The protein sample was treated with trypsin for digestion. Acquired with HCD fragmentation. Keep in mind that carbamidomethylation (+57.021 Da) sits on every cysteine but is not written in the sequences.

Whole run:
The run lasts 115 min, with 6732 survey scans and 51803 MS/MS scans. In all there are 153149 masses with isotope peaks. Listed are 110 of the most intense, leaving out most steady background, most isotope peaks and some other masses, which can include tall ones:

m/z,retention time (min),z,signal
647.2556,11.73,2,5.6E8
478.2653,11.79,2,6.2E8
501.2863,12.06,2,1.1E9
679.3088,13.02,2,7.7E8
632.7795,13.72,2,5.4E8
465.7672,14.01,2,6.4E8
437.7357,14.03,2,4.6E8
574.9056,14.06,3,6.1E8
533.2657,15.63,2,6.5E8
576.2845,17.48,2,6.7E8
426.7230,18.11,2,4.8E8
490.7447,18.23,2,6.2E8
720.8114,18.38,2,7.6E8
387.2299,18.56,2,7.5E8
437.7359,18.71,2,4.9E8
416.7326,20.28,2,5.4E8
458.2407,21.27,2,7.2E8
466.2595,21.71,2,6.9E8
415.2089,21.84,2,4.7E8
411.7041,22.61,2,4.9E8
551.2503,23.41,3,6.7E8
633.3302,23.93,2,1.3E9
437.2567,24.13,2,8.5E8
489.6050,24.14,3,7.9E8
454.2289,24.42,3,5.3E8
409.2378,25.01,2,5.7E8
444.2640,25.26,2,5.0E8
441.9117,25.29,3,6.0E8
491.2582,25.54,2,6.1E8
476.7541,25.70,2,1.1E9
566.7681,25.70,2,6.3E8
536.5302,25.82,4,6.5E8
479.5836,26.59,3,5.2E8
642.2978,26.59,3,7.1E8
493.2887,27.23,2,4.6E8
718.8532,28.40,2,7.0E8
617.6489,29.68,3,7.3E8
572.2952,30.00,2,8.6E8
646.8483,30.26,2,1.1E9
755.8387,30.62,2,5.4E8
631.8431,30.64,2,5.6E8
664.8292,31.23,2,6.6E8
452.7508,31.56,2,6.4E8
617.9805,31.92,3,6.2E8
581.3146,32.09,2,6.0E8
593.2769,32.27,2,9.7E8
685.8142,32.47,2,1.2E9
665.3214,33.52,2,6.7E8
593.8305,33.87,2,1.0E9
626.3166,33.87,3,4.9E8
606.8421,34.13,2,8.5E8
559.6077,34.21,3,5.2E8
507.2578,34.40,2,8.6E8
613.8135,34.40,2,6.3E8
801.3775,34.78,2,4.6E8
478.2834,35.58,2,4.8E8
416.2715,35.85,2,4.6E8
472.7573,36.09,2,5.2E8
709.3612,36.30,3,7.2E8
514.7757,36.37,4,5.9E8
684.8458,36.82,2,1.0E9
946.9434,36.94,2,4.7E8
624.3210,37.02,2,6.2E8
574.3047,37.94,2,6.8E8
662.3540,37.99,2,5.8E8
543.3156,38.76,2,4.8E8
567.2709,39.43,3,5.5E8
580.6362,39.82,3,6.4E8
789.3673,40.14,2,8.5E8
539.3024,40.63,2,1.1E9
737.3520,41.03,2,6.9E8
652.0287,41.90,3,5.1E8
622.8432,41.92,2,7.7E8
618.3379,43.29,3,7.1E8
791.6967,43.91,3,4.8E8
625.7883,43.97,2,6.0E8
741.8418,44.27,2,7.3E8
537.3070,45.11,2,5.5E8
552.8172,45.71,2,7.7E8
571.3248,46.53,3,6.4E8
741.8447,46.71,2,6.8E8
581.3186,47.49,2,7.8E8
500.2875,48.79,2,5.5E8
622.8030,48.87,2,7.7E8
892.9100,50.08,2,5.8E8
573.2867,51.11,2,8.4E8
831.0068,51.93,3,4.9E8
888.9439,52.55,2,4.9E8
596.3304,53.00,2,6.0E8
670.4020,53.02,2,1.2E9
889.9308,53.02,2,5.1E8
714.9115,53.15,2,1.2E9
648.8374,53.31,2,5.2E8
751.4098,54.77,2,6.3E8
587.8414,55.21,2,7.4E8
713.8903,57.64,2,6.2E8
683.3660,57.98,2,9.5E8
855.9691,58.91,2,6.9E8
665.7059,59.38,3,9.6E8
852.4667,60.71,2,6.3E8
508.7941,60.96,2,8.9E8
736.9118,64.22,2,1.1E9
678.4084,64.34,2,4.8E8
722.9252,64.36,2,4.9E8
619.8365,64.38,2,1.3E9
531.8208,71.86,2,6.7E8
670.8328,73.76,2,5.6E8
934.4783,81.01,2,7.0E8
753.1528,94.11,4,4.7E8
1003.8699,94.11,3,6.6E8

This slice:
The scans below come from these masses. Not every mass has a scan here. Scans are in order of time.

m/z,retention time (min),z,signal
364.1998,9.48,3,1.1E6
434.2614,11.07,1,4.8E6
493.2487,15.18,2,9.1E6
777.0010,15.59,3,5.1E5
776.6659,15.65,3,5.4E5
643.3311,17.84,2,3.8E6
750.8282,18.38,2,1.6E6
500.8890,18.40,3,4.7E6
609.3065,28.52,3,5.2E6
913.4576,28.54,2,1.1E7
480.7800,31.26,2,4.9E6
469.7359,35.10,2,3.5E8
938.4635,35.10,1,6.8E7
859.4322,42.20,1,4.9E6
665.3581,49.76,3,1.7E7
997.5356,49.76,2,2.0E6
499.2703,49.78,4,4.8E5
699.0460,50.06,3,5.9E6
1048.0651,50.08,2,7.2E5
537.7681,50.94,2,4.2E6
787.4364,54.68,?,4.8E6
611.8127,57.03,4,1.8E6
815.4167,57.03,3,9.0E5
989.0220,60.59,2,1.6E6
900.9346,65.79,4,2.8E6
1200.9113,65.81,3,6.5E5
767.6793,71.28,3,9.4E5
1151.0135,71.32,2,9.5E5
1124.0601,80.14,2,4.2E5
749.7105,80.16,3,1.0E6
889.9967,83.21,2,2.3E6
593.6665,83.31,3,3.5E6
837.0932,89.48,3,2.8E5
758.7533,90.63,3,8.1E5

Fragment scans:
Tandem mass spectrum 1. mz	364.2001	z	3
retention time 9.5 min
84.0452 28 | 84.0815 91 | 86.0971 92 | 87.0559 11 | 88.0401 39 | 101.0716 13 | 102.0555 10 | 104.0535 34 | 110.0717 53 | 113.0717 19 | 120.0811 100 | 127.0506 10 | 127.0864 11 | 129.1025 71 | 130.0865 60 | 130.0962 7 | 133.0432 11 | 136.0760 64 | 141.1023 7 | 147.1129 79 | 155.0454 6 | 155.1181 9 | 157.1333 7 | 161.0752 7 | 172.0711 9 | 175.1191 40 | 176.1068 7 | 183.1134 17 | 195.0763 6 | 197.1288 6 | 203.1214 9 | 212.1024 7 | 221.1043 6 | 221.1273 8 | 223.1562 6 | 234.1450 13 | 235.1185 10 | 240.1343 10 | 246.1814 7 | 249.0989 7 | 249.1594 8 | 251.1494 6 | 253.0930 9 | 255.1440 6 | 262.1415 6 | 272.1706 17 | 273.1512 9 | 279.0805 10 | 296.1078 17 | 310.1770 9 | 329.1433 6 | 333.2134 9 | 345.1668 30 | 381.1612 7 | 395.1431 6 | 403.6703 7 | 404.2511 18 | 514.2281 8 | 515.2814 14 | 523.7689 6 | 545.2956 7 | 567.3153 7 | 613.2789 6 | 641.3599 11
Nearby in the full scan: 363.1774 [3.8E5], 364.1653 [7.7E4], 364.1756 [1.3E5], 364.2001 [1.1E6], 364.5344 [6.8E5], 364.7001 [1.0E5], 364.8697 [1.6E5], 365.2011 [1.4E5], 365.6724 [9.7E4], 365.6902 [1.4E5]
Peptide call: no reliable match

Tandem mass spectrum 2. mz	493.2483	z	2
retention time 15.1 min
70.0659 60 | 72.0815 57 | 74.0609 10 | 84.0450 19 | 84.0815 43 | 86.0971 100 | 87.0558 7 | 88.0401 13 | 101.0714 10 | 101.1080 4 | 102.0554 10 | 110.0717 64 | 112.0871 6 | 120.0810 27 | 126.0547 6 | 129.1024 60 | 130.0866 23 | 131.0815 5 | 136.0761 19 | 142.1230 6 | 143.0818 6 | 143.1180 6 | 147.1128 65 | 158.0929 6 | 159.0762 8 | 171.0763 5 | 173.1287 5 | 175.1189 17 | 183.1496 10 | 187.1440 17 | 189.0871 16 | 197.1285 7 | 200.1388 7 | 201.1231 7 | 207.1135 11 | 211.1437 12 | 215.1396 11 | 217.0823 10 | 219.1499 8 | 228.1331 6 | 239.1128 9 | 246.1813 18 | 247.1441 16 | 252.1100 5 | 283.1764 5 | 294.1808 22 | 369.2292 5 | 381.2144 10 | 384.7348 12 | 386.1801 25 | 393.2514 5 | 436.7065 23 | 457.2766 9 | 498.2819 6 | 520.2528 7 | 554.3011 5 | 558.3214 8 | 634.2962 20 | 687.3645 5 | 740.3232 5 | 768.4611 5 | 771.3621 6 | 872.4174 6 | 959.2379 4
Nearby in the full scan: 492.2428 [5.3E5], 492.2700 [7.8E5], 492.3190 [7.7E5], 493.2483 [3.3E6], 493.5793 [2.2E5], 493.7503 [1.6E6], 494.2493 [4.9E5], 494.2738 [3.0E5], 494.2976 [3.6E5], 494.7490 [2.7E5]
Peptide call: ITHNCNVK
Assignment confidence: 0.99
Explained peaks: 147.1128 y1+; 246.1813 y2+; 520.2528 y4+; 634.2962 y5+; 771.3621 y6+; 386.1801 y6++; 872.4174 y7+; 436.7065 y7++; 215.1396 b2+; 740.3232 b6+; 129.1024 y1-H2O+; 130.0866 y1-NH3+; 197.1285 b2-H2O+; 187.1440 a2+; 239.1128 TH internal; 252.1100 HN internal; 72.0815 imm(V); 74.0609 imm(T); 84.0815 imm(K-NH3); 86.0971 imm(L/I); 87.0558 imm(N); 101.1080 imm(K); 110.0717 imm(H)

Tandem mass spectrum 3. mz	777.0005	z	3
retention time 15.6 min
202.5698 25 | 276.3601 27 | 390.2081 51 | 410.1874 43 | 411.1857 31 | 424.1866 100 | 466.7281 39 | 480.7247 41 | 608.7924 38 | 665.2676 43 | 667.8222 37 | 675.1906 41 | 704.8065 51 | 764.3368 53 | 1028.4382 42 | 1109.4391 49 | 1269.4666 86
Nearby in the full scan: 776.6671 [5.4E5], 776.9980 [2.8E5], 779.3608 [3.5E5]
Peptide call: LCHQNGHLVCGQCVCDQSR selected as M+1
Assignment confidence: 0.90
Explained peaks: 390.2081 y3+; 665.2676 y5+; 764.3368 y6+; 1109.4391 y9+; 1269.4666 y10+; 411.1857 b3+; 424.1866 b7++; 480.7247 b8++

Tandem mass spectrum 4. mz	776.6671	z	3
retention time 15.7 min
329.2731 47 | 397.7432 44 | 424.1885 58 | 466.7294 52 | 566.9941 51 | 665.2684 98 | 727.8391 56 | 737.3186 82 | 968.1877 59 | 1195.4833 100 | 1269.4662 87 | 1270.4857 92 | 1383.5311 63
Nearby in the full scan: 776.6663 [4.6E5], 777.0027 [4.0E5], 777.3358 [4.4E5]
Peptide call: LCHQNGHLVCGQCVCDQSR
Assignment confidence: 0.60
Explained peaks: 665.2684 y5+; 1269.4662 y10+; 424.1885 b7++

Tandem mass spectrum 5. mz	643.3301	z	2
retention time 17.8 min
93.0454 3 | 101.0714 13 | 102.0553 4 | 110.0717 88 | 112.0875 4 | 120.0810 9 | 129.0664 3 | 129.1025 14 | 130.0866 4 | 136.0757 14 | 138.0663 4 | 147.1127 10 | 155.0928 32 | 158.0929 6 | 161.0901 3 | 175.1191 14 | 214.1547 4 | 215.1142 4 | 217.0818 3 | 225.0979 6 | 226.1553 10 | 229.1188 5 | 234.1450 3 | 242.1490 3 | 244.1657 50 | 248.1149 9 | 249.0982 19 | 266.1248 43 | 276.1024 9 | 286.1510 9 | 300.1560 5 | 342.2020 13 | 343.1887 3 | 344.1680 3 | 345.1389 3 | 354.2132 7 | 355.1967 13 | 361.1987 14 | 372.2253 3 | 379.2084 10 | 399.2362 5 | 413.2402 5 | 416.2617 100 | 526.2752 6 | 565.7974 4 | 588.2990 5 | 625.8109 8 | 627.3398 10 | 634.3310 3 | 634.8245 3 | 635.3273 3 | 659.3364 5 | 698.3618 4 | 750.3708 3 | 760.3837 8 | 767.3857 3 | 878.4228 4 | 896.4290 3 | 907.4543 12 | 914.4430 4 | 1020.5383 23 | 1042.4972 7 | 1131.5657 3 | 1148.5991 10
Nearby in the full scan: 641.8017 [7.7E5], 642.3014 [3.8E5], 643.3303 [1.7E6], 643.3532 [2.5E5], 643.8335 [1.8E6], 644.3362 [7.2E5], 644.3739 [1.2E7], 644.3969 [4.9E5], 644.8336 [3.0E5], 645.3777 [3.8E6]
Peptide call: HQLFTASEQPK
Assignment confidence: 0.99
Explained peaks: 147.1127 y1+; 244.1657 y2+; 372.2253 y3+; 588.2990 y5+; 659.3364 y6+; 760.3837 y7+; 907.4543 y8+; 1020.5383 y9+; 1148.5991 y10+; 266.1248 b2+; 379.2084 b3+; 526.2752 b4+; 698.3618 b6+; 914.4430 b8+; 1042.4972 b9+; 129.1025 y1-H2O+; 130.0866 y1-NH3+; 226.1553 y2-H2O+; 354.2132 y3-H2O+; 355.1967 y3-NH3+; 1131.5657 y10-NH3+; 565.7974 y10-H2O++; 248.1149 b2-H2O+; 249.0982 b2-NH3+; 361.1987 b3-H2O+; 767.3857 b7-H2O+; 896.4290 b8-H2O+; 634.3310 parent-H2O++; 214.1547 QL-CO internal; 217.0818 SE internal; 242.1490 QL internal; 345.1389 SEQ internal; 101.0714 imm(Q); 102.0553 imm(E); 110.0717 imm(H); 120.0810 imm(F)

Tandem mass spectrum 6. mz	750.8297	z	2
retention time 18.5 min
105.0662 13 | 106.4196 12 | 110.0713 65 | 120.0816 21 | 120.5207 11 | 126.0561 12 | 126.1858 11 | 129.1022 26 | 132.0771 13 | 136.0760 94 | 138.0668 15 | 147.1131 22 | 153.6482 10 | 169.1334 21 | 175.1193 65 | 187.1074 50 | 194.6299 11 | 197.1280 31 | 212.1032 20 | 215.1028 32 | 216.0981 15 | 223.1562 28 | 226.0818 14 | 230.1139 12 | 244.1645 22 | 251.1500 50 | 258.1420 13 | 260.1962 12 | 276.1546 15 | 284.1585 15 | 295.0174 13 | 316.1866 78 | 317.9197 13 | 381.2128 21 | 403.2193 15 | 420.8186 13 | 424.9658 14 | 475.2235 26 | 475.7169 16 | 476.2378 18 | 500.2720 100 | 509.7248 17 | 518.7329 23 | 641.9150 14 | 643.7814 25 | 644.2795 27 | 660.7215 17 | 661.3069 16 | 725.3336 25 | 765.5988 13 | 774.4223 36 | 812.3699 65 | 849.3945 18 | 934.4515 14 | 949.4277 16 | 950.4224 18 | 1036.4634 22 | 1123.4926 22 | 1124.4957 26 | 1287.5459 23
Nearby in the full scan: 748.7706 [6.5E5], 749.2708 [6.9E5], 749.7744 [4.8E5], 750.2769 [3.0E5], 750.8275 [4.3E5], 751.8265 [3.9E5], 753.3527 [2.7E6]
Peptide call: DVYSSHSYSYHR
Assignment confidence: 0.99
Explained peaks: 175.1193 y1+; 725.3336 y5+; 812.3699 y6+; 949.4277 y7+; 1036.4634 y8+; 518.7329 y8++; 1123.4926 y9+; 643.7814 y10++; 215.1028 b2+; 509.7248 y8-H2O++; 187.1074 a2+; 110.0713 imm(H); 136.0760 imm(Y); 644.2795 y10++ 13C; 1124.4957 y9+ 13C

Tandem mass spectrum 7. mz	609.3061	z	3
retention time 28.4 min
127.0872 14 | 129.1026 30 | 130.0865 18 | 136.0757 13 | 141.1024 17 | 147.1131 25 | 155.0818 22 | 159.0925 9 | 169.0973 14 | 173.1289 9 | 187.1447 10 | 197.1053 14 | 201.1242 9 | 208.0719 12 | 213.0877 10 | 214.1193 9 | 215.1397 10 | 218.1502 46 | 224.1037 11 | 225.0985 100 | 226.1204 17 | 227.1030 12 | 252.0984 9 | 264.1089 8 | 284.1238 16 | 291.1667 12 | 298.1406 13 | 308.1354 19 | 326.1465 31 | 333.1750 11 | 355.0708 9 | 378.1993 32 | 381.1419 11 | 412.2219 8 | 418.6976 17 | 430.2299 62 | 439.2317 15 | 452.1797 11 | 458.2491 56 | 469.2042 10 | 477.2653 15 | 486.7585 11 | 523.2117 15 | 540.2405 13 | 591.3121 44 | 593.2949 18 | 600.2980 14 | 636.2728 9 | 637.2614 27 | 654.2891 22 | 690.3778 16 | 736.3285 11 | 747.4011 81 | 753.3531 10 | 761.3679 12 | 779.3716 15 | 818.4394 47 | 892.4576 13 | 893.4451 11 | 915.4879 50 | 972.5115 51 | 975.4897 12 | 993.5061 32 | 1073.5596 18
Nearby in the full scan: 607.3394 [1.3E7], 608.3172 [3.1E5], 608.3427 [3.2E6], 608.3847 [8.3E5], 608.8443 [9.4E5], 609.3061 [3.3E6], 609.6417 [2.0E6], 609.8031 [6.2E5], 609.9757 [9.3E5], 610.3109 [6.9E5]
Peptide call: NGPEAANVTGPAGVNVSGSK
Assignment confidence: 0.99
Explained peaks: 147.1131 y1+; 291.1667 y3+; 378.1993 y4+; 477.2653 y5+; 591.3121 y6+; 690.3778 y7+; 747.4011 y8+; 818.4394 y9+; 915.4879 y10+; 458.2491 y10++; 972.5115 y11+; 486.7585 y11++; 1073.5596 y12+; 469.2042 b5+; 540.2405 b6+; 654.2891 b7+; 753.3531 b8+; 129.1026 y1-H2O+; 130.0865 y1-NH3+; 252.0984 b3-NH3+; 381.1419 b4-NH3+; 452.1797 b5-NH3+; 523.2117 b6-NH3+; 636.2728 b7-H2O+; 637.2614 b7-NH3+; 736.3285 b8-NH3+; 127.0872 GP-CO internal; 141.1024 PA-CO internal; 155.0818 GP internal; 169.0973 PA internal; 173.1289 VT-CO internal; 201.1242 VT internal; 214.1193 NV internal; 226.1204 GPA internal; 227.1030 PE internal; 284.1238 GPE internal; 298.1406 PEA internal; 439.2317 PAGVN internal

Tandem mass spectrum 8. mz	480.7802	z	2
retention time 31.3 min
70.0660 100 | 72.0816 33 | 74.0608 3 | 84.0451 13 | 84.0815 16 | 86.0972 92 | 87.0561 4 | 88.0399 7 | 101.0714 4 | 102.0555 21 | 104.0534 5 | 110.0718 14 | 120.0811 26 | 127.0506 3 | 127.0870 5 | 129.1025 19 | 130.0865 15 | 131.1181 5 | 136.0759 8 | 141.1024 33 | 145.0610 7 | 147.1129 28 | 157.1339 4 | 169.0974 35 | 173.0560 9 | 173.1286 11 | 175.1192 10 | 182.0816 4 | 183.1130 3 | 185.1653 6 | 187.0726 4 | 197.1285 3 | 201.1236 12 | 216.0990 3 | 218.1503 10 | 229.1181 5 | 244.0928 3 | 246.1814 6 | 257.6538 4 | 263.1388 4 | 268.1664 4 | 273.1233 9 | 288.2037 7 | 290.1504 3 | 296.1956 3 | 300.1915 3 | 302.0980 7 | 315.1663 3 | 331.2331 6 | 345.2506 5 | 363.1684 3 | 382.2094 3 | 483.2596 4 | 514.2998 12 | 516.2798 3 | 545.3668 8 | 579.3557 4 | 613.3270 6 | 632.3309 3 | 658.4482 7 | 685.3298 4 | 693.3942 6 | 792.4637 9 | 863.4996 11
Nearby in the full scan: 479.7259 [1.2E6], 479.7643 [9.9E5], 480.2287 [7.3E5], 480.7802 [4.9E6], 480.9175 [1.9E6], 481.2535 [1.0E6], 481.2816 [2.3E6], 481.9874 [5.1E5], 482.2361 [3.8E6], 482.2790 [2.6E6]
Peptide call: PAVNTFLAK
Assignment confidence: 0.99
Explained peaks: 147.1129 y1+; 218.1503 y2+; 331.2331 y3+; 579.3557 y5+; 693.3942 y6+; 792.4637 y7+; 863.4996 y8+; 169.0974 b2+; 268.1664 b3+; 382.2094 b4+; 483.2596 b5+; 129.1025 y1-H2O+; 130.0865 y1-NH3+; 201.1236 y2-NH3+; 141.1024 a2+; 216.0990 NT internal; 315.1663 VNT internal; 363.1684 NTF internal; 70.0660 imm(P); 72.0816 imm(V); 74.0608 imm(T); 84.0815 imm(K-NH3); 86.0972 imm(L/I); 87.0561 imm(N); 120.0811 imm(F)

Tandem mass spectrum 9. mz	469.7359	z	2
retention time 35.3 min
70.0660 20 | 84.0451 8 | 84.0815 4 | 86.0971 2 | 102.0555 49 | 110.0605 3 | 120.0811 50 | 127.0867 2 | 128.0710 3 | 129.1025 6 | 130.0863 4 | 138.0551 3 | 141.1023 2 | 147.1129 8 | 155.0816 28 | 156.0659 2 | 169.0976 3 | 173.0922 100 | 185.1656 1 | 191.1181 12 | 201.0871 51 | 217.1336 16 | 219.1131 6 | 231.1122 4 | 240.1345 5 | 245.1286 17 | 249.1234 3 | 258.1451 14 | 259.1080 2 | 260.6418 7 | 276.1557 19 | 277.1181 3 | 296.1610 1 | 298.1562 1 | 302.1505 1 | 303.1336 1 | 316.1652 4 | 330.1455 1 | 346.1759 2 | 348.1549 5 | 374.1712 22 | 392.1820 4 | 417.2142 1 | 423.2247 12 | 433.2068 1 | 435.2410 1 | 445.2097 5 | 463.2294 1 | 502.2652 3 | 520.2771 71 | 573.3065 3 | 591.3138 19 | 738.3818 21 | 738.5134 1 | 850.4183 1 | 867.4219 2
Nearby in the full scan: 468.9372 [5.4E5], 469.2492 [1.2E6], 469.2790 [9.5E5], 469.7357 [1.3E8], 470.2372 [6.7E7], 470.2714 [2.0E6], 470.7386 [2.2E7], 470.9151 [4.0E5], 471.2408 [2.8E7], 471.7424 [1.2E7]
Peptide call: AEFAPFEK
Assignment confidence: 0.99
Explained peaks: 147.1129 y1+; 276.1557 y2+; 423.2247 y3+; 520.2771 y4+; 260.6418 y4++; 591.3138 y5+; 296.1610 y5++; 738.3818 y6+; 867.4219 y7+; 201.0871 b2+; 348.1549 b3+; 129.1025 y1-H2O+; 130.0863 y1-NH3+; 258.1451 y2-H2O+; 502.2652 y4-H2O+; 573.3065 y5-H2O+; 330.1455 b3-H2O+; 173.0922 a2+; 141.1023 AP-CO internal; 169.0976 AP internal; 191.1181 FA-CO internal; 217.1336 PF-CO internal; 219.1131 FA internal; 245.1286 PF internal; 249.1234 EF-CO internal; 259.1080 EF-H2O internal; 277.1181 EF internal; 316.1652 FAP internal; 374.1712 PFE internal; 445.2097 EFAP internal; 70.0660 imm(P); 84.0451 imm(E-H2O); 84.0815 imm(K-NH3); 102.0555 imm(E); 120.0811 imm(F)

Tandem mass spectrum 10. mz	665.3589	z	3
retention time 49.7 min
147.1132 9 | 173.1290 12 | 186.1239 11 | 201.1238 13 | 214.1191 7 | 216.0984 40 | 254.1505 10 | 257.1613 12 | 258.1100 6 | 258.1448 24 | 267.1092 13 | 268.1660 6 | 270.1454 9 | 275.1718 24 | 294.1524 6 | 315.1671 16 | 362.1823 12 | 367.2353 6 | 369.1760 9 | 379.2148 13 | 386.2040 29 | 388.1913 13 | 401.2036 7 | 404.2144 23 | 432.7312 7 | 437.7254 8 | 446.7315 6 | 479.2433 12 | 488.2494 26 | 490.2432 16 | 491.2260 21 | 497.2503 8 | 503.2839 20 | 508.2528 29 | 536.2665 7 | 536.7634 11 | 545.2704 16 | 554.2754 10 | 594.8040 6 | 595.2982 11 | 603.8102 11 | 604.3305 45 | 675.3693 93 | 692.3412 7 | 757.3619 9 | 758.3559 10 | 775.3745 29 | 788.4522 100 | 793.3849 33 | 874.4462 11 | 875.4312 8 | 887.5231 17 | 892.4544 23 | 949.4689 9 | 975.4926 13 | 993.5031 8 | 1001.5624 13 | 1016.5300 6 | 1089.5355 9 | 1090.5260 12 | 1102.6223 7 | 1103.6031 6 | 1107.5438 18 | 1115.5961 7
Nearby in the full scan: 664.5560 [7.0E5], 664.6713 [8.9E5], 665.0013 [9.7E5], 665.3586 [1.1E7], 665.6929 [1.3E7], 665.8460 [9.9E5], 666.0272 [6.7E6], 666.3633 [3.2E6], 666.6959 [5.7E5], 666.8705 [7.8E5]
Peptide call: QLHEPSTVTNVLATVEQK
Assignment confidence: 0.99
Explained peaks: 147.1132 y1+; 275.1718 y2+; 404.2144 y3+; 503.2839 y4+; 604.3305 y5+; 675.3693 y6+; 788.4522 y7+; 887.5231 y8+; 1001.5624 y9+; 1102.6223 y10+; 508.2528 b4+; 692.3412 b6+; 793.3849 b7+; 892.4544 b8+; 446.7315 b8++; 993.5031 b9+; 497.2503 b9++; 1107.5438 b10+; 554.2754 b10++; 603.8102 b11++; 257.1613 y2-H2O+; 258.1448 y2-NH3+; 386.2040 y3-H2O+; 362.1823 b3-NH3+; 490.2432 b4-H2O+; 491.2260 b4-NH3+; 294.1524 b5-H2O++; 775.3745 b7-H2O+; 388.1913 b7-H2O++; 874.4462 b8-H2O+; 875.4312 b8-NH3+; 437.7254 b8-H2O++; 975.4926 b9-H2O+; 488.2494 b9-H2O++; 1089.5355 b10-H2O+; 1090.5260 b10-NH3+; 545.2704 b10-H2O++; 594.8040 b11-H2O++; 595.2982 b11-NH3++; 173.1290 TV-CO internal; 186.1239 NV-CO internal; 201.1238 TV internal; 214.1191 NV internal; 216.0984 TN internal; 258.1100 EQ internal; 267.1092 HE internal; 315.1671 VTN internal; 401.2036 ATVE internal

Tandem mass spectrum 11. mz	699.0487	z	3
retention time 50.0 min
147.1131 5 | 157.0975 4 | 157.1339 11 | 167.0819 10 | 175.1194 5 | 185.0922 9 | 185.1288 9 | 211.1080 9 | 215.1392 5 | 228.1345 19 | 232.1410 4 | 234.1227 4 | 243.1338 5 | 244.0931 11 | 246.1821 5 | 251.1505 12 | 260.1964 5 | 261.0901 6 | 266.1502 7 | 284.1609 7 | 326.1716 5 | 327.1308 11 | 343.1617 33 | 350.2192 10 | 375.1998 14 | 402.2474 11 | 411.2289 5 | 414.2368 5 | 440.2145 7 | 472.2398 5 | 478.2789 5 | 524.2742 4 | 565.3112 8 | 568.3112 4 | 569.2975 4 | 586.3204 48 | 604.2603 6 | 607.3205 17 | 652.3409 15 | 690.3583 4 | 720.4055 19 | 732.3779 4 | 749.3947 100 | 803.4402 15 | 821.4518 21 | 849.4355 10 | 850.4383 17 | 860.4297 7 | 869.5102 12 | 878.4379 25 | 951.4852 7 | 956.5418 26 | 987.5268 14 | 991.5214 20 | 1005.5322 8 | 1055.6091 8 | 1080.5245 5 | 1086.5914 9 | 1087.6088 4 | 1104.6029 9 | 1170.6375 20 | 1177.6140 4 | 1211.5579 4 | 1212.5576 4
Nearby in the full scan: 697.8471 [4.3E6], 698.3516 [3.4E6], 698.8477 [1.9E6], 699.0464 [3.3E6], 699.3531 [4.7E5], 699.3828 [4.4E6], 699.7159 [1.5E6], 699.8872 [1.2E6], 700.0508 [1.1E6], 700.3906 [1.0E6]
Peptide call: IHVQEITPSVIEPSYGIGR
Assignment confidence: 0.99
Explained peaks: 175.1194 y1+; 232.1410 y2+; 402.2474 y4+; 565.3112 y5+; 652.3409 y6+; 749.3947 y7+; 375.1998 y7++; 878.4379 y8+; 991.5214 y9+; 1177.6140 y11+; 251.1505 b2+; 350.2192 b3+; 478.2789 b4+; 607.3205 b5+; 720.4055 b6+; 821.4518 b7+; 411.2289 b7++; 1005.5322 b9+; 1104.6029 b10+; 860.4297 y8-H2O+; 803.4402 b7-H2O+; 987.5268 b9-H2O+; 1086.5914 b10-H2O+; 157.0975 PS-CO internal; 167.0819 PS-H2O internal; 185.0922 PS internal; 215.1392 IT internal; 243.1338 EI internal; 266.1502 PSV-H2O internal; 284.1609 PSV internal; 472.2398 QEIT internal
Another precursor seems to contribute: VQDVSGLLPNDLK, 2+, precursor 699.39. Ions: 147.1131 y1+; 228.1345 b2+; 260.1964 y2+; 343.1617 b3+; 586.3204 y5+; 869.5102 y8+; 956.5418 y9+; 1055.6091 y10+; 1170.6375 y11+

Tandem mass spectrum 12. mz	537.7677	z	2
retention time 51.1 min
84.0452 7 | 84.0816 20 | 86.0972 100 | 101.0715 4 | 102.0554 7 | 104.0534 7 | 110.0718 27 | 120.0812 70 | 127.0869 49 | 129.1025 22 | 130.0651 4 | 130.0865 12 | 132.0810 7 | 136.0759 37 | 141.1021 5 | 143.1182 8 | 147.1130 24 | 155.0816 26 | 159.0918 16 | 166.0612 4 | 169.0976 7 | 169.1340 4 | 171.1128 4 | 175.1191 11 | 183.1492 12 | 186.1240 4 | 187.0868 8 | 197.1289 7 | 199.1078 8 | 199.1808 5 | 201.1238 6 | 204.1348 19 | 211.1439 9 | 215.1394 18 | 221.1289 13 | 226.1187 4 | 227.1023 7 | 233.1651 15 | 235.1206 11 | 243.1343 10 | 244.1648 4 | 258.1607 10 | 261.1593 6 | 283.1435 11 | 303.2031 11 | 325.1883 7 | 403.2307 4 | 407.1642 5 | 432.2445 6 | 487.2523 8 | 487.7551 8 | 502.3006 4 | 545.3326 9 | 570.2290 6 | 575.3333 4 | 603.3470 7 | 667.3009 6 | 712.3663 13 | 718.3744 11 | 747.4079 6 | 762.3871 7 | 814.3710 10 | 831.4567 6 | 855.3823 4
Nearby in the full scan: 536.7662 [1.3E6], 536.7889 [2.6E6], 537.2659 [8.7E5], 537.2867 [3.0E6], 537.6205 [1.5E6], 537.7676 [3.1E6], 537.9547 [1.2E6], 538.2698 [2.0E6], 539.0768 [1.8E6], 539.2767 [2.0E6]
Peptide call: no peptide assigned

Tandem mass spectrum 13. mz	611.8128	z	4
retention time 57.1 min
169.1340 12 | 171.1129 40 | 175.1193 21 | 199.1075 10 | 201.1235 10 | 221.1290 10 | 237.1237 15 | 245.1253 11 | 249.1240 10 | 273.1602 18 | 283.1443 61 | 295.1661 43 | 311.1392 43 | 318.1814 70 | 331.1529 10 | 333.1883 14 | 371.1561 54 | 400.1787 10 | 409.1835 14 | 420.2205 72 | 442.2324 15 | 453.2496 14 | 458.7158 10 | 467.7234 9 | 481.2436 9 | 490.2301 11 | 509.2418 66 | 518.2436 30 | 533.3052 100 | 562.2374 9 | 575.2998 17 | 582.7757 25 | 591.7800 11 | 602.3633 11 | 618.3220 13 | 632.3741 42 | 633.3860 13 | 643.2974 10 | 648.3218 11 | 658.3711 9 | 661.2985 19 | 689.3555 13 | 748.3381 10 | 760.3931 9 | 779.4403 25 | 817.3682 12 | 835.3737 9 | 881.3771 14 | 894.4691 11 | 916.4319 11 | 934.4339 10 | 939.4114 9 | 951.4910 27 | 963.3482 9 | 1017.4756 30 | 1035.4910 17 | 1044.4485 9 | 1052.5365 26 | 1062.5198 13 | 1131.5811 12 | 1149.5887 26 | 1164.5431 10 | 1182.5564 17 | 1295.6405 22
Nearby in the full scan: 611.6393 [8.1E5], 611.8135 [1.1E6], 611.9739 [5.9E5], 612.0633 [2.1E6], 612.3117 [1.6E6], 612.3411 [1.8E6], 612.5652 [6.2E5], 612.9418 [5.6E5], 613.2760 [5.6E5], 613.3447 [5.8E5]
Peptide call: GHEHTVSSVTFLPTGDFVLSASR
Assignment confidence: 0.99
Explained peaks: 175.1193 y1+; 333.1883 y3+; 420.2205 y4+; 533.3052 y5+; 632.3741 y6+; 779.4403 y7+; 894.4691 y8+; 951.4910 y9+; 1052.5365 y10+; 1149.5887 y11+; 575.2998 y11++; 562.2374 b5+; 331.1529 b6++; 748.3381 b7+; 835.3737 b8+; 934.4339 b9+; 467.7234 b9++; 1035.4910 b10+; 518.2436 b10++; 1182.5564 b11+; 591.7800 b11++; 1295.6405 b12+; 648.3218 b12++; 245.1253 y2-NH3+; 1131.5811 y11-H2O+; 643.2974 b6-H2O+; 409.1835 b8-H2O++; 916.4319 b9-H2O+; 458.7158 b9-H2O++; 1017.4756 b10-H2O+; 509.2418 b10-H2O++; 1164.5431 b11-H2O+; 582.7757 b11-H2O++; 171.1129 PT-CO internal; 199.1075 PT internal; 201.1235 TV internal; 221.1290 TF-CO internal; 249.1240 TF internal; 371.1561 PTGD internal

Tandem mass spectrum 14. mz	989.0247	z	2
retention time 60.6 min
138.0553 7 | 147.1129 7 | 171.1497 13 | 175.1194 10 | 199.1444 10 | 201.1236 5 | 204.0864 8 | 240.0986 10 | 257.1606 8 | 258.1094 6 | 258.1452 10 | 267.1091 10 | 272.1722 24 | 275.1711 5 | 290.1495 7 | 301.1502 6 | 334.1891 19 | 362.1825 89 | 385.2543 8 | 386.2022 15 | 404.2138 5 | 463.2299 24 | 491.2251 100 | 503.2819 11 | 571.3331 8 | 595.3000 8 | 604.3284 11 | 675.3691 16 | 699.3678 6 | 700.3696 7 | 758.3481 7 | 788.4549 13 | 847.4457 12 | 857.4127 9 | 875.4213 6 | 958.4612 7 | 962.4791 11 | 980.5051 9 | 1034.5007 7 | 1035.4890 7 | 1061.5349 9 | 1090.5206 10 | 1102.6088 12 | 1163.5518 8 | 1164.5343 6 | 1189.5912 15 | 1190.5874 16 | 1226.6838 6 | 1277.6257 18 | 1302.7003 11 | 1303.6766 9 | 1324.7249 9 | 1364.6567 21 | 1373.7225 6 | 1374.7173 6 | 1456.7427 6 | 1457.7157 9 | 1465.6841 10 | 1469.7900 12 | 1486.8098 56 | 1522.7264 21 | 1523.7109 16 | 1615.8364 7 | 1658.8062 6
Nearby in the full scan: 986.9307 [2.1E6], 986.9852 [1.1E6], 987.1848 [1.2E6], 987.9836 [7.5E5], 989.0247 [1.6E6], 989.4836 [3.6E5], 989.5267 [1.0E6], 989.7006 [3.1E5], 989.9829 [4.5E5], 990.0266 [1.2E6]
Compared with scan 10, the neutral mass is about 17.02 Da lighter. The peaks in common include scan 10's y1+, y2+, y3+, y4+, y5+, y6+, y7+ and y10+. Moved by the same mass, divided by the ion's charge: that scan's b4+ to 491.2251, b8+ to 875.4213, b10+ to 1090.5206, b11++ to 595.3000.
Peptide call: [Gln->pyro-Glu]-QLHEPSTVTNVLATVEQK
Assignment confidence: 0.99
Explained peaks: 147.1129 y1+; 275.1711 y2+; 404.2138 y3+; 503.2819 y4+; 604.3284 y5+; 675.3691 y6+; 788.4549 y7+; 1102.6088 y10+; 1486.8098 y14+; 1615.8364 y15+; 362.1825 b3+; 491.2251 b4+; 875.4213 b8+; 1090.5206 b10+; 1189.5912 b11+; 595.3000 b11++; 1373.7225 b13+; 257.1606 y2-H2O+; 258.1452 y2-NH3+; 386.2022 y3-H2O+; 1469.7900 y14-NH3+; 758.3481 b7-H2O+; 857.4127 b8-H2O+; 958.4612 b9-H2O+; 1456.7427 b14-H2O+; 1457.7157 b14-NH3+; 334.1891 a3+; 463.2299 a4+; 980.5051 parent-NH3++; 201.1236 TV internal; 240.0986 EQ-H2O internal; 258.1094 EQ internal; 267.1091 HE internal; 1374.7173 b13+ 13C
Another precursor seems to contribute: VVEQGTSSEVDFEWIPR, 2+, precursor 989.48. Ions: 175.1194 y1+; 199.1444 b2+; 272.1722 y2+; 385.2543 y3+; 571.3331 y4+; 847.4457 y6+; 962.4791 y7+; 1061.5349 y8+; 1190.5874 y9+; 1364.6567 y11+; 1522.7264 y13+

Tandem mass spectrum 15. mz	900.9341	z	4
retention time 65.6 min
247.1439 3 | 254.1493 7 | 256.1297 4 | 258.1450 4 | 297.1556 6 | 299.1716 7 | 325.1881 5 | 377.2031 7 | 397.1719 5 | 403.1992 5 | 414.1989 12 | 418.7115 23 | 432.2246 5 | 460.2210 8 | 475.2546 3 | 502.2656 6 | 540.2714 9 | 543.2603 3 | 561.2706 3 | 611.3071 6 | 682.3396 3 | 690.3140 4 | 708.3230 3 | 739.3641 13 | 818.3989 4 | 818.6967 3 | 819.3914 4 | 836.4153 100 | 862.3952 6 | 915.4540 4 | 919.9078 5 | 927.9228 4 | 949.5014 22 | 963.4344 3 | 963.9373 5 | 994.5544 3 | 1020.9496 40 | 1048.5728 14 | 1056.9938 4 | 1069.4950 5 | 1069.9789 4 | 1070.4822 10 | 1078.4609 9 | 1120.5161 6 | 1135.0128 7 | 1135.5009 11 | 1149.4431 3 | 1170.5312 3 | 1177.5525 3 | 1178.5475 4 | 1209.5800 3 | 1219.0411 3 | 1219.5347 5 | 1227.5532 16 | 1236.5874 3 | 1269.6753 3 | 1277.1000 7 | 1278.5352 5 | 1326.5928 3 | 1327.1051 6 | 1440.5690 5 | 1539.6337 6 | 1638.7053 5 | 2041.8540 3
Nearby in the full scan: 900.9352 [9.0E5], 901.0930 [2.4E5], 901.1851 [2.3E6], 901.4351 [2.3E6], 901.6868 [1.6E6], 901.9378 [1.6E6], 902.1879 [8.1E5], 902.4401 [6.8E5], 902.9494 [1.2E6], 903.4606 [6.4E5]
Peptide call: ANLDPSAFVVYQGHHGDAGAEMADVVLPGAAYTEK
Assignment confidence: 0.90
Explained peaks: 377.2031 y3+; 540.2714 y4+; 611.3071 y5+; 682.3396 y6+; 739.3641 y7+; 836.4153 y8+; 418.7115 y8++; 949.5014 y9+; 475.2546 y9++; 1048.5728 y10+; 299.1716 b3+; 414.1989 b4+; 915.4540 b9+; 1227.5532 b24++; 818.6967 b24+++; 1326.5928 b26++; 258.1450 y2-H2O+; 297.1556 y5-H2O++; 818.3989 y8-H2O+; 819.3914 y8-NH3+; 397.1719 b4-NH3+; 1219.0411 b24-NH3++; 247.1439 FV internal; 256.1297 PSA internal; 403.1992 PSAF internal; 460.2210 PGAAY internal; 502.2656 PSAFV internal; 561.2706 PGAAYT internal; 1219.5347 b24-NH3++ 13C; 1327.1051 b26++ 13C

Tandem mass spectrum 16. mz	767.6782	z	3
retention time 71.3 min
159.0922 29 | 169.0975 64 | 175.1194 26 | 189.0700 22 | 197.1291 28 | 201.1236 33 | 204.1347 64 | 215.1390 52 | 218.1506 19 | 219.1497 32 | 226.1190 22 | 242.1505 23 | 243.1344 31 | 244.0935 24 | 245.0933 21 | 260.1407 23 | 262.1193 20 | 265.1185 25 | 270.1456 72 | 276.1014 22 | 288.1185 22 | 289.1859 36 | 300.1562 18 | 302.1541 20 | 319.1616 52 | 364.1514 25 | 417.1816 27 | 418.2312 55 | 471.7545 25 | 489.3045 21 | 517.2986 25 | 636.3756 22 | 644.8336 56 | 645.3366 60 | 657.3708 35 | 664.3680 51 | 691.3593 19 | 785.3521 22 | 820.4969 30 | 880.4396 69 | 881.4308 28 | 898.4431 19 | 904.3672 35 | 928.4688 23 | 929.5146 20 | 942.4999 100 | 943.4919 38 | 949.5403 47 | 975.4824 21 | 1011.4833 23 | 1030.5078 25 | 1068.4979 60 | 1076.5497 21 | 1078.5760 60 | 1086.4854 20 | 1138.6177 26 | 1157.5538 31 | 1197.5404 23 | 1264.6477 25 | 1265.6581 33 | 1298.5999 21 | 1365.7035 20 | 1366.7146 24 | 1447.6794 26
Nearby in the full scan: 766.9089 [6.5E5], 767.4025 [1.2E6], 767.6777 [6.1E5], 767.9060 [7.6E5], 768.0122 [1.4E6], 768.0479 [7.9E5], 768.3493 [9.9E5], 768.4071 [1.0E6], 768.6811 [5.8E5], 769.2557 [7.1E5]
Peptide call: MGLDQACQVTEGMSEFVVDGK
Assignment confidence: 0.99
Explained peaks: 204.1347 y2+; 319.1616 y3+; 418.2312 y4+; 517.2986 y5+; 664.3680 y6+; 880.4396 y8+; 1011.4833 y9+; 1068.4979 y10+; 1197.5404 y11+; 1298.5999 y12+; 189.0700 b2+; 302.1541 b3+; 417.1816 b4+; 904.3672 b8+; 276.1014 GMS internal; 288.1185 TEG internal; 364.1514 SEF internal

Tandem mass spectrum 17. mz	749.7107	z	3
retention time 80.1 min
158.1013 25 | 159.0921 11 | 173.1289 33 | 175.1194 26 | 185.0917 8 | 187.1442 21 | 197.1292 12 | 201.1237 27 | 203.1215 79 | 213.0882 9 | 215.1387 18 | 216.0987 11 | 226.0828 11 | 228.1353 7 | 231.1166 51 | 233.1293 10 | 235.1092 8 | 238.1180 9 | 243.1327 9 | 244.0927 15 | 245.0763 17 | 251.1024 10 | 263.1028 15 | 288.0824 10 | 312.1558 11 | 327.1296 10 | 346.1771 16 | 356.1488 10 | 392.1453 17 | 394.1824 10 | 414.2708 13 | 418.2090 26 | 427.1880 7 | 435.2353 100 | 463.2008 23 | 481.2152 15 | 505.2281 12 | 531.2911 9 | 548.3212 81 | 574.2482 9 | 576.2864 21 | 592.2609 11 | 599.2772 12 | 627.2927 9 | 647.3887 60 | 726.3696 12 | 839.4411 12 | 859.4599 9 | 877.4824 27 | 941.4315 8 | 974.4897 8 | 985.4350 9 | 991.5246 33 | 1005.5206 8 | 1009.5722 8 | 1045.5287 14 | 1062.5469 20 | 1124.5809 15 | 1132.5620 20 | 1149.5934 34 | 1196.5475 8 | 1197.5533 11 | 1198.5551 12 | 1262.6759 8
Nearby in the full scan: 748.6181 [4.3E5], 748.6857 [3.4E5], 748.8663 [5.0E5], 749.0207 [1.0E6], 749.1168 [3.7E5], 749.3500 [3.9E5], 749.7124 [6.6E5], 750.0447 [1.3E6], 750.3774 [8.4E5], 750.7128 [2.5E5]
Peptide call: MVYSIFDELSANETVLPYR
Assignment confidence: 0.90
Explained peaks: 175.1194 y1+; 435.2353 y3+; 548.3212 y4+; 647.3887 y5+; 877.4824 y7+; 991.5246 y8+; 1149.5934 y10+; 1262.6759 y11+; 231.1166 b2+; 394.1824 b3+; 481.2152 b4+; 985.4350 b8+; 418.2090 y3-NH3+; 531.2911 y4-NH3+; 974.4897 y8-NH3+; 1045.5287 y9-NH3+; 1132.5620 y10-NH3+; 463.2008 b4-H2O+; 576.2864 b5-H2O+; 203.1215 a2+; 173.1289 SI-CO internal; 201.1237 SI internal; 215.1387 EL-CO internal; 216.0987 NE-CO internal; 226.0828 NE-H2O internal; 235.1092 FD-CO internal; 243.1327 EL internal; 244.0927 NE internal; 245.0763 DE internal; 251.1024 YS internal; 263.1028 FD internal; 392.1453 FDE internal; 505.2281 IFDE internal

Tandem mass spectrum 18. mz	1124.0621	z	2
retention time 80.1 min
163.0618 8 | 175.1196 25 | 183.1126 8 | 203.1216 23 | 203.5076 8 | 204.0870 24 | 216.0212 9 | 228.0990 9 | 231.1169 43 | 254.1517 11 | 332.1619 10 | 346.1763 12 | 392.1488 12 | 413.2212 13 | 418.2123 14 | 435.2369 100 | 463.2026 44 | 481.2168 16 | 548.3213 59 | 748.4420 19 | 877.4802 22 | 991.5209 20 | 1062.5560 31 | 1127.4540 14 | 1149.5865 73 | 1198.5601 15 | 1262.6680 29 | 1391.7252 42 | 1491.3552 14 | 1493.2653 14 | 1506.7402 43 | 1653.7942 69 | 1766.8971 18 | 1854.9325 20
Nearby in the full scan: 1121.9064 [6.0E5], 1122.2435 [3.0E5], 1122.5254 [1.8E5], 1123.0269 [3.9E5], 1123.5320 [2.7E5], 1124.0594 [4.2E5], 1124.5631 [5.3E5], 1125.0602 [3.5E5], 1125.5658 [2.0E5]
The same neutral mass as scan 17, at another charge and at about the same time. Recurring here: that scan's b4+, y1+, y3+, y4+, y7+, y8+, y10+ and y11+.
Peptide call: MVYSIFDELSANETVLPYR
Assignment confidence: 0.99
Explained peaks: 175.1196 y1+; 435.2369 y3+; 548.3213 y4+; 748.4420 y6+; 877.4802 y7+; 991.5209 y8+; 1062.5560 y9+; 1149.5865 y10+; 1262.6680 y11+; 1391.7252 y12+; 1506.7402 y13+; 1653.7942 y14+; 1766.8971 y15+; 231.1169 b2+; 481.2168 b4+; 418.2123 y3-NH3+; 463.2026 b4-H2O+; 203.1216 a2+; 392.1488 FDE internal

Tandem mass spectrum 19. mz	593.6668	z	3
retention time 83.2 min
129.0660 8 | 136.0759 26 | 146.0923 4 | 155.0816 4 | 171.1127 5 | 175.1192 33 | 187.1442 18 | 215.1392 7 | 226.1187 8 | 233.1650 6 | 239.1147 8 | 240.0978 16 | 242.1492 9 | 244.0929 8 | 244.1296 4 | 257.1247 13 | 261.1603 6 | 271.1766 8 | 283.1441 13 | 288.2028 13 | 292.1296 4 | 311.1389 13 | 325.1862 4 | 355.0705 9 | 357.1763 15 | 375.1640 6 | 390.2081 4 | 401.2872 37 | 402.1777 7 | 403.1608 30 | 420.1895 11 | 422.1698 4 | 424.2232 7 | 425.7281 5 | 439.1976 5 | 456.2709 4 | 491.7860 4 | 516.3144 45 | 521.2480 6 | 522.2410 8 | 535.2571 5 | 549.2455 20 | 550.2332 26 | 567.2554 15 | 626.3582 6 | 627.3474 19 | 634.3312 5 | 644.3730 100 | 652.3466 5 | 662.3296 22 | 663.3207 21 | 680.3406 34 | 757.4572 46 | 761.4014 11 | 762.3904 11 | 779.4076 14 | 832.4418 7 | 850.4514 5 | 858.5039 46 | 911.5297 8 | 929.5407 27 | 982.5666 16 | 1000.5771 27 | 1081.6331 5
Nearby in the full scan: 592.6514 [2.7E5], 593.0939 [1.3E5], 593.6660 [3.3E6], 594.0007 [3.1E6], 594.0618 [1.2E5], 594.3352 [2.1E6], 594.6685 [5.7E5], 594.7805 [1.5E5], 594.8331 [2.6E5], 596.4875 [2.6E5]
Peptide call: QQYFLVAATLQDIIR
Assignment confidence: 0.99
Explained peaks: 175.1192 y1+; 288.2028 y2+; 401.2872 y3+; 516.3144 y4+; 644.3730 y5+; 757.4572 y6+; 858.5039 y7+; 929.5407 y8+; 1000.5771 y9+; 257.1247 b2+; 420.1895 b3+; 567.2554 b4+; 680.3406 b5+; 779.4076 b6+; 850.4514 b7+; 271.1766 y2-NH3+; 626.3582 y5-H2O+; 627.3474 y5-NH3+; 911.5297 y8-H2O+; 456.2709 y8-H2O++; 982.5666 y9-H2O+; 491.7860 y9-H2O++; 1081.6331 y10-H2O+; 239.1147 b2-H2O+; 240.0978 b2-NH3+; 402.1777 b3-H2O+; 403.1608 b3-NH3+; 549.2455 b4-H2O+; 550.2332 b4-NH3+; 662.3296 b5-H2O+; 663.3207 b5-NH3+; 761.4014 b6-H2O+; 832.4418 b7-H2O+; 652.3466 a5+; 171.1127 VA internal; 187.1442 TL-CO internal; 215.1392 TL internal; 226.1187 AAT-H2O internal; 233.1650 FL-CO internal; 242.1492 LQ internal; 244.0929 QD internal; 244.1296 AAT internal; 261.1603 FL internal; 283.1441 YF-CO internal; 292.1296 QY internal; 311.1389 YF internal; 357.1763 LQD internal; 424.2232 YFL internal; 439.1976 QYF internal; 136.0759 imm(Y)

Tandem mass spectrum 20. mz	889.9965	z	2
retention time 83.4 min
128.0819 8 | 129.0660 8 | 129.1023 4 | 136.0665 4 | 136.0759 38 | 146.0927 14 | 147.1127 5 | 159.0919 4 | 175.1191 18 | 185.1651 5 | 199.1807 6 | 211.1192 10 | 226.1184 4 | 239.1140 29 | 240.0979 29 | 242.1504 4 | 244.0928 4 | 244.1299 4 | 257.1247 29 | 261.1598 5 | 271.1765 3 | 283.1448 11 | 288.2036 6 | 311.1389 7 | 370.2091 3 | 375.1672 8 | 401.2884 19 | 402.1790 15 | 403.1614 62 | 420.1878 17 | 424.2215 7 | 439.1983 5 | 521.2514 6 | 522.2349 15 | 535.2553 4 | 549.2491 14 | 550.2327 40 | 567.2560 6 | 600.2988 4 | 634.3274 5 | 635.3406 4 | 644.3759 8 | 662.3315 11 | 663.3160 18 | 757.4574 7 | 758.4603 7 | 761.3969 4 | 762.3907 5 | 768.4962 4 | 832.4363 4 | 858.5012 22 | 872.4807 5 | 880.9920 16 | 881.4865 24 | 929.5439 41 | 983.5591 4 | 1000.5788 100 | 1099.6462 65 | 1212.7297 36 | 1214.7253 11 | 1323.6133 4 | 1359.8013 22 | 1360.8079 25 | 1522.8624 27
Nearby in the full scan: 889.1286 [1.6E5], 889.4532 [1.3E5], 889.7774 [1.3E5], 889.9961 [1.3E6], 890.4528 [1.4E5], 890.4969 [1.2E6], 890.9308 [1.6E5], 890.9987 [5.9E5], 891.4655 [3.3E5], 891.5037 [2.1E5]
Same neutral mass as scan 19, at another charge and at about the same time. Shared peaks include scan 19's y1+, y2+, y3+, y5+, y6+, y7+, y8+ and y9+.
Peptide call: QQYFLVAATLQDIIR
Assignment confidence: 0.99
Explained peaks: 175.1191 y1+; 288.2036 y2+; 401.2884 y3+; 644.3759 y5+; 757.4574 y6+; 858.5012 y7+; 929.5439 y8+; 1000.5788 y9+; 1099.6462 y10+; 1212.7297 y11+; 1359.8013 y12+; 1522.8624 y13+; 257.1247 b2+; 420.1878 b3+; 567.2560 b4+; 271.1765 y2-NH3+; 983.5591 y9-NH3+; 239.1140 b2-H2O+; 240.0979 b2-NH3+; 402.1790 b3-H2O+; 403.1614 b3-NH3+; 549.2491 b4-H2O+; 550.2327 b4-NH3+; 662.3315 b5-H2O+; 663.3160 b5-NH3+; 761.3969 b6-H2O+; 832.4363 b7-H2O+; 880.9920 parent-H2O++; 881.4865 parent-NH3++; 226.1184 AAT-H2O internal; 242.1504 LQ internal; 244.0928 QD internal; 244.1299 AAT internal; 261.1598 FL internal; 283.1448 YF-CO internal; 311.1389 YF internal; 424.2215 YFL internal; 439.1983 QYF internal; 136.0759 imm(Y); 1360.8079 y12+ 13C

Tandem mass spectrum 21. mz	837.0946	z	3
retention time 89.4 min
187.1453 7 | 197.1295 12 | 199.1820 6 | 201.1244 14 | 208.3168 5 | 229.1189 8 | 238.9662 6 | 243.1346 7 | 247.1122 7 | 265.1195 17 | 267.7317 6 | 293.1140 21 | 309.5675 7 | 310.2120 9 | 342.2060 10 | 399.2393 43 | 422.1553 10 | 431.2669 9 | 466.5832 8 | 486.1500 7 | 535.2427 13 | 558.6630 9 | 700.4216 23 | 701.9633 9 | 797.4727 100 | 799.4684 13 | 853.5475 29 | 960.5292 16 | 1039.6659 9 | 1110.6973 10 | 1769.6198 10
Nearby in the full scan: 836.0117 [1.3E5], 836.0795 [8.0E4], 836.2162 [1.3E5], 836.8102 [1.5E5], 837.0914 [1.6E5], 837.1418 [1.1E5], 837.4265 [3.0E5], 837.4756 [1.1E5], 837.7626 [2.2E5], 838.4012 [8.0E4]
Peptide call: YEELIDLLTEENSYPPAMILR
Assignment confidence: 0.90
Explained peaks: 700.4216 y6+; 797.4727 y7+; 399.2393 y7++; 960.5292 y8+; 293.1140 b2+; 422.1553 b3+; 535.2427 b4+; 265.1195 a2+; 201.1244 ID-CO internal; 229.1189 ID internal; 243.1346 EL internal; 342.2060 LID internal

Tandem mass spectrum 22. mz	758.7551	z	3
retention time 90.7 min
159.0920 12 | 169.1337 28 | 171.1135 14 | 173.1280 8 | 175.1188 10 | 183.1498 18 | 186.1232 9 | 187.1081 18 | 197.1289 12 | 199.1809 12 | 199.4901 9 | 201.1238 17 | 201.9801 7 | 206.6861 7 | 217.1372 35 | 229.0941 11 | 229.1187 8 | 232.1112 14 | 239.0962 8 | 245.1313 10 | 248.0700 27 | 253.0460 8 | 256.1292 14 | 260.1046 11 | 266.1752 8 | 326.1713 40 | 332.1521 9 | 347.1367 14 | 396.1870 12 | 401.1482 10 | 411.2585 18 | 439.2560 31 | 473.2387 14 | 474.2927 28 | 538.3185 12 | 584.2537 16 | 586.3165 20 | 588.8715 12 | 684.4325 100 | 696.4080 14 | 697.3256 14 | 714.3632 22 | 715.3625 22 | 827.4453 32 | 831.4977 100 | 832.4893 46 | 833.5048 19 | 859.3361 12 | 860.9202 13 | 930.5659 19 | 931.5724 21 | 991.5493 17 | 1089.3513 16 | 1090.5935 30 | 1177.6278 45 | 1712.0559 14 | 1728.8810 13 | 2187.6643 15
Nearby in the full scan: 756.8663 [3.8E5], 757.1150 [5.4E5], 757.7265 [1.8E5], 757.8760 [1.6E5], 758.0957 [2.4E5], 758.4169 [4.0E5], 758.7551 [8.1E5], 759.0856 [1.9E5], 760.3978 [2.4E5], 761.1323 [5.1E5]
Peptide call: IMNGGLAGIIGVSCVFPIDLVK selected as M+1
Assignment confidence: 0.90
Explained peaks: 474.2927 y4+; 684.4325 y6+; 831.4977 y7+; 930.5659 y8+; 1090.5935 y9+; 1177.6278 y10+; 245.1313 b2+; 714.3632 b8+; 827.4453 b9+; 217.1372 a2+; 229.0941 NGG internal; 326.1713 PID internal; 347.1367 VSC internal; 439.2560 PIDL internal; 473.2387 FPID internal; 715.3625 b8+ 13C; 931.5724 y8+ 13C

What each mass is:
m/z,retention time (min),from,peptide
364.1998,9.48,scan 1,unknown
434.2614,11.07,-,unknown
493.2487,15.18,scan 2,ITHNCNVK
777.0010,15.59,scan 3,LCHQNGHLVCGQCVCDQSR selected as M+1
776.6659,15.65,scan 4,LCHQNGHLVCGQCVCDQSR (uncertain)
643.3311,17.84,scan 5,HQLFTASEQPK
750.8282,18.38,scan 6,DVYSSHSYSYHR
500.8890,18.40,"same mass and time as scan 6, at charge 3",DVYSSHSYSYHR
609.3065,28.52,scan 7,NGPEAANVTGPAGVNVSGSK
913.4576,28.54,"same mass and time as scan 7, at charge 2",NGPEAANVTGPAGVNVSGSK
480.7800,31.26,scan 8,PAVNTFLAK
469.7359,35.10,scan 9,AEFAPFEK
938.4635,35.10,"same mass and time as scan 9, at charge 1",AEFAPFEK
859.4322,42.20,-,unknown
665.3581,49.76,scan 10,QLHEPSTVTNVLATVEQK
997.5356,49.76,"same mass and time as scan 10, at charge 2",QLHEPSTVTNVLATVEQK
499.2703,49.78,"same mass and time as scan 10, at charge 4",QLHEPSTVTNVLATVEQK
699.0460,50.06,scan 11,IHVQEITPSVIEPSYGIGR
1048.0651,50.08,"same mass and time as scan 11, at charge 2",IHVQEITPSVIEPSYGIGR
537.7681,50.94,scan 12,unknown
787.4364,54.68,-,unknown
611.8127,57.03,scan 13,GHEHTVSSVTFLPTGDFVLSASR
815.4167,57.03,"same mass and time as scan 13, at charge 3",GHEHTVSSVTFLPTGDFVLSASR
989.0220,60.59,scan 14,[Gln->pyro-Glu]-QLHEPSTVTNVLATVEQK
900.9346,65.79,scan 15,ANLDPSAFVVYQGHHGDAGAEMADVVLPGAAYTEK
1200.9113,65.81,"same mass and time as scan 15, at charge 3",ANLDPSAFVVYQGHHGDAGAEMADVVLPGAAYTEK
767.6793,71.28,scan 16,MGLDQACQVTEGMSEFVVDGK
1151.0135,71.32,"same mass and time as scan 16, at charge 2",MGLDQACQVTEGMSEFVVDGK
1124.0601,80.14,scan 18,MVYSIFDELSANETVLPYR
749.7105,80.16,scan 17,MVYSIFDELSANETVLPYR
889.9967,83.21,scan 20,QQYFLVAATLQDIIR
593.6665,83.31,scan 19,QQYFLVAATLQDIIR
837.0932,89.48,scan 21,YEELIDLLTEENSYPPAMILR
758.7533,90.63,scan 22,IMNGGLAGIIGVSCVFPIDLVK selected as M+1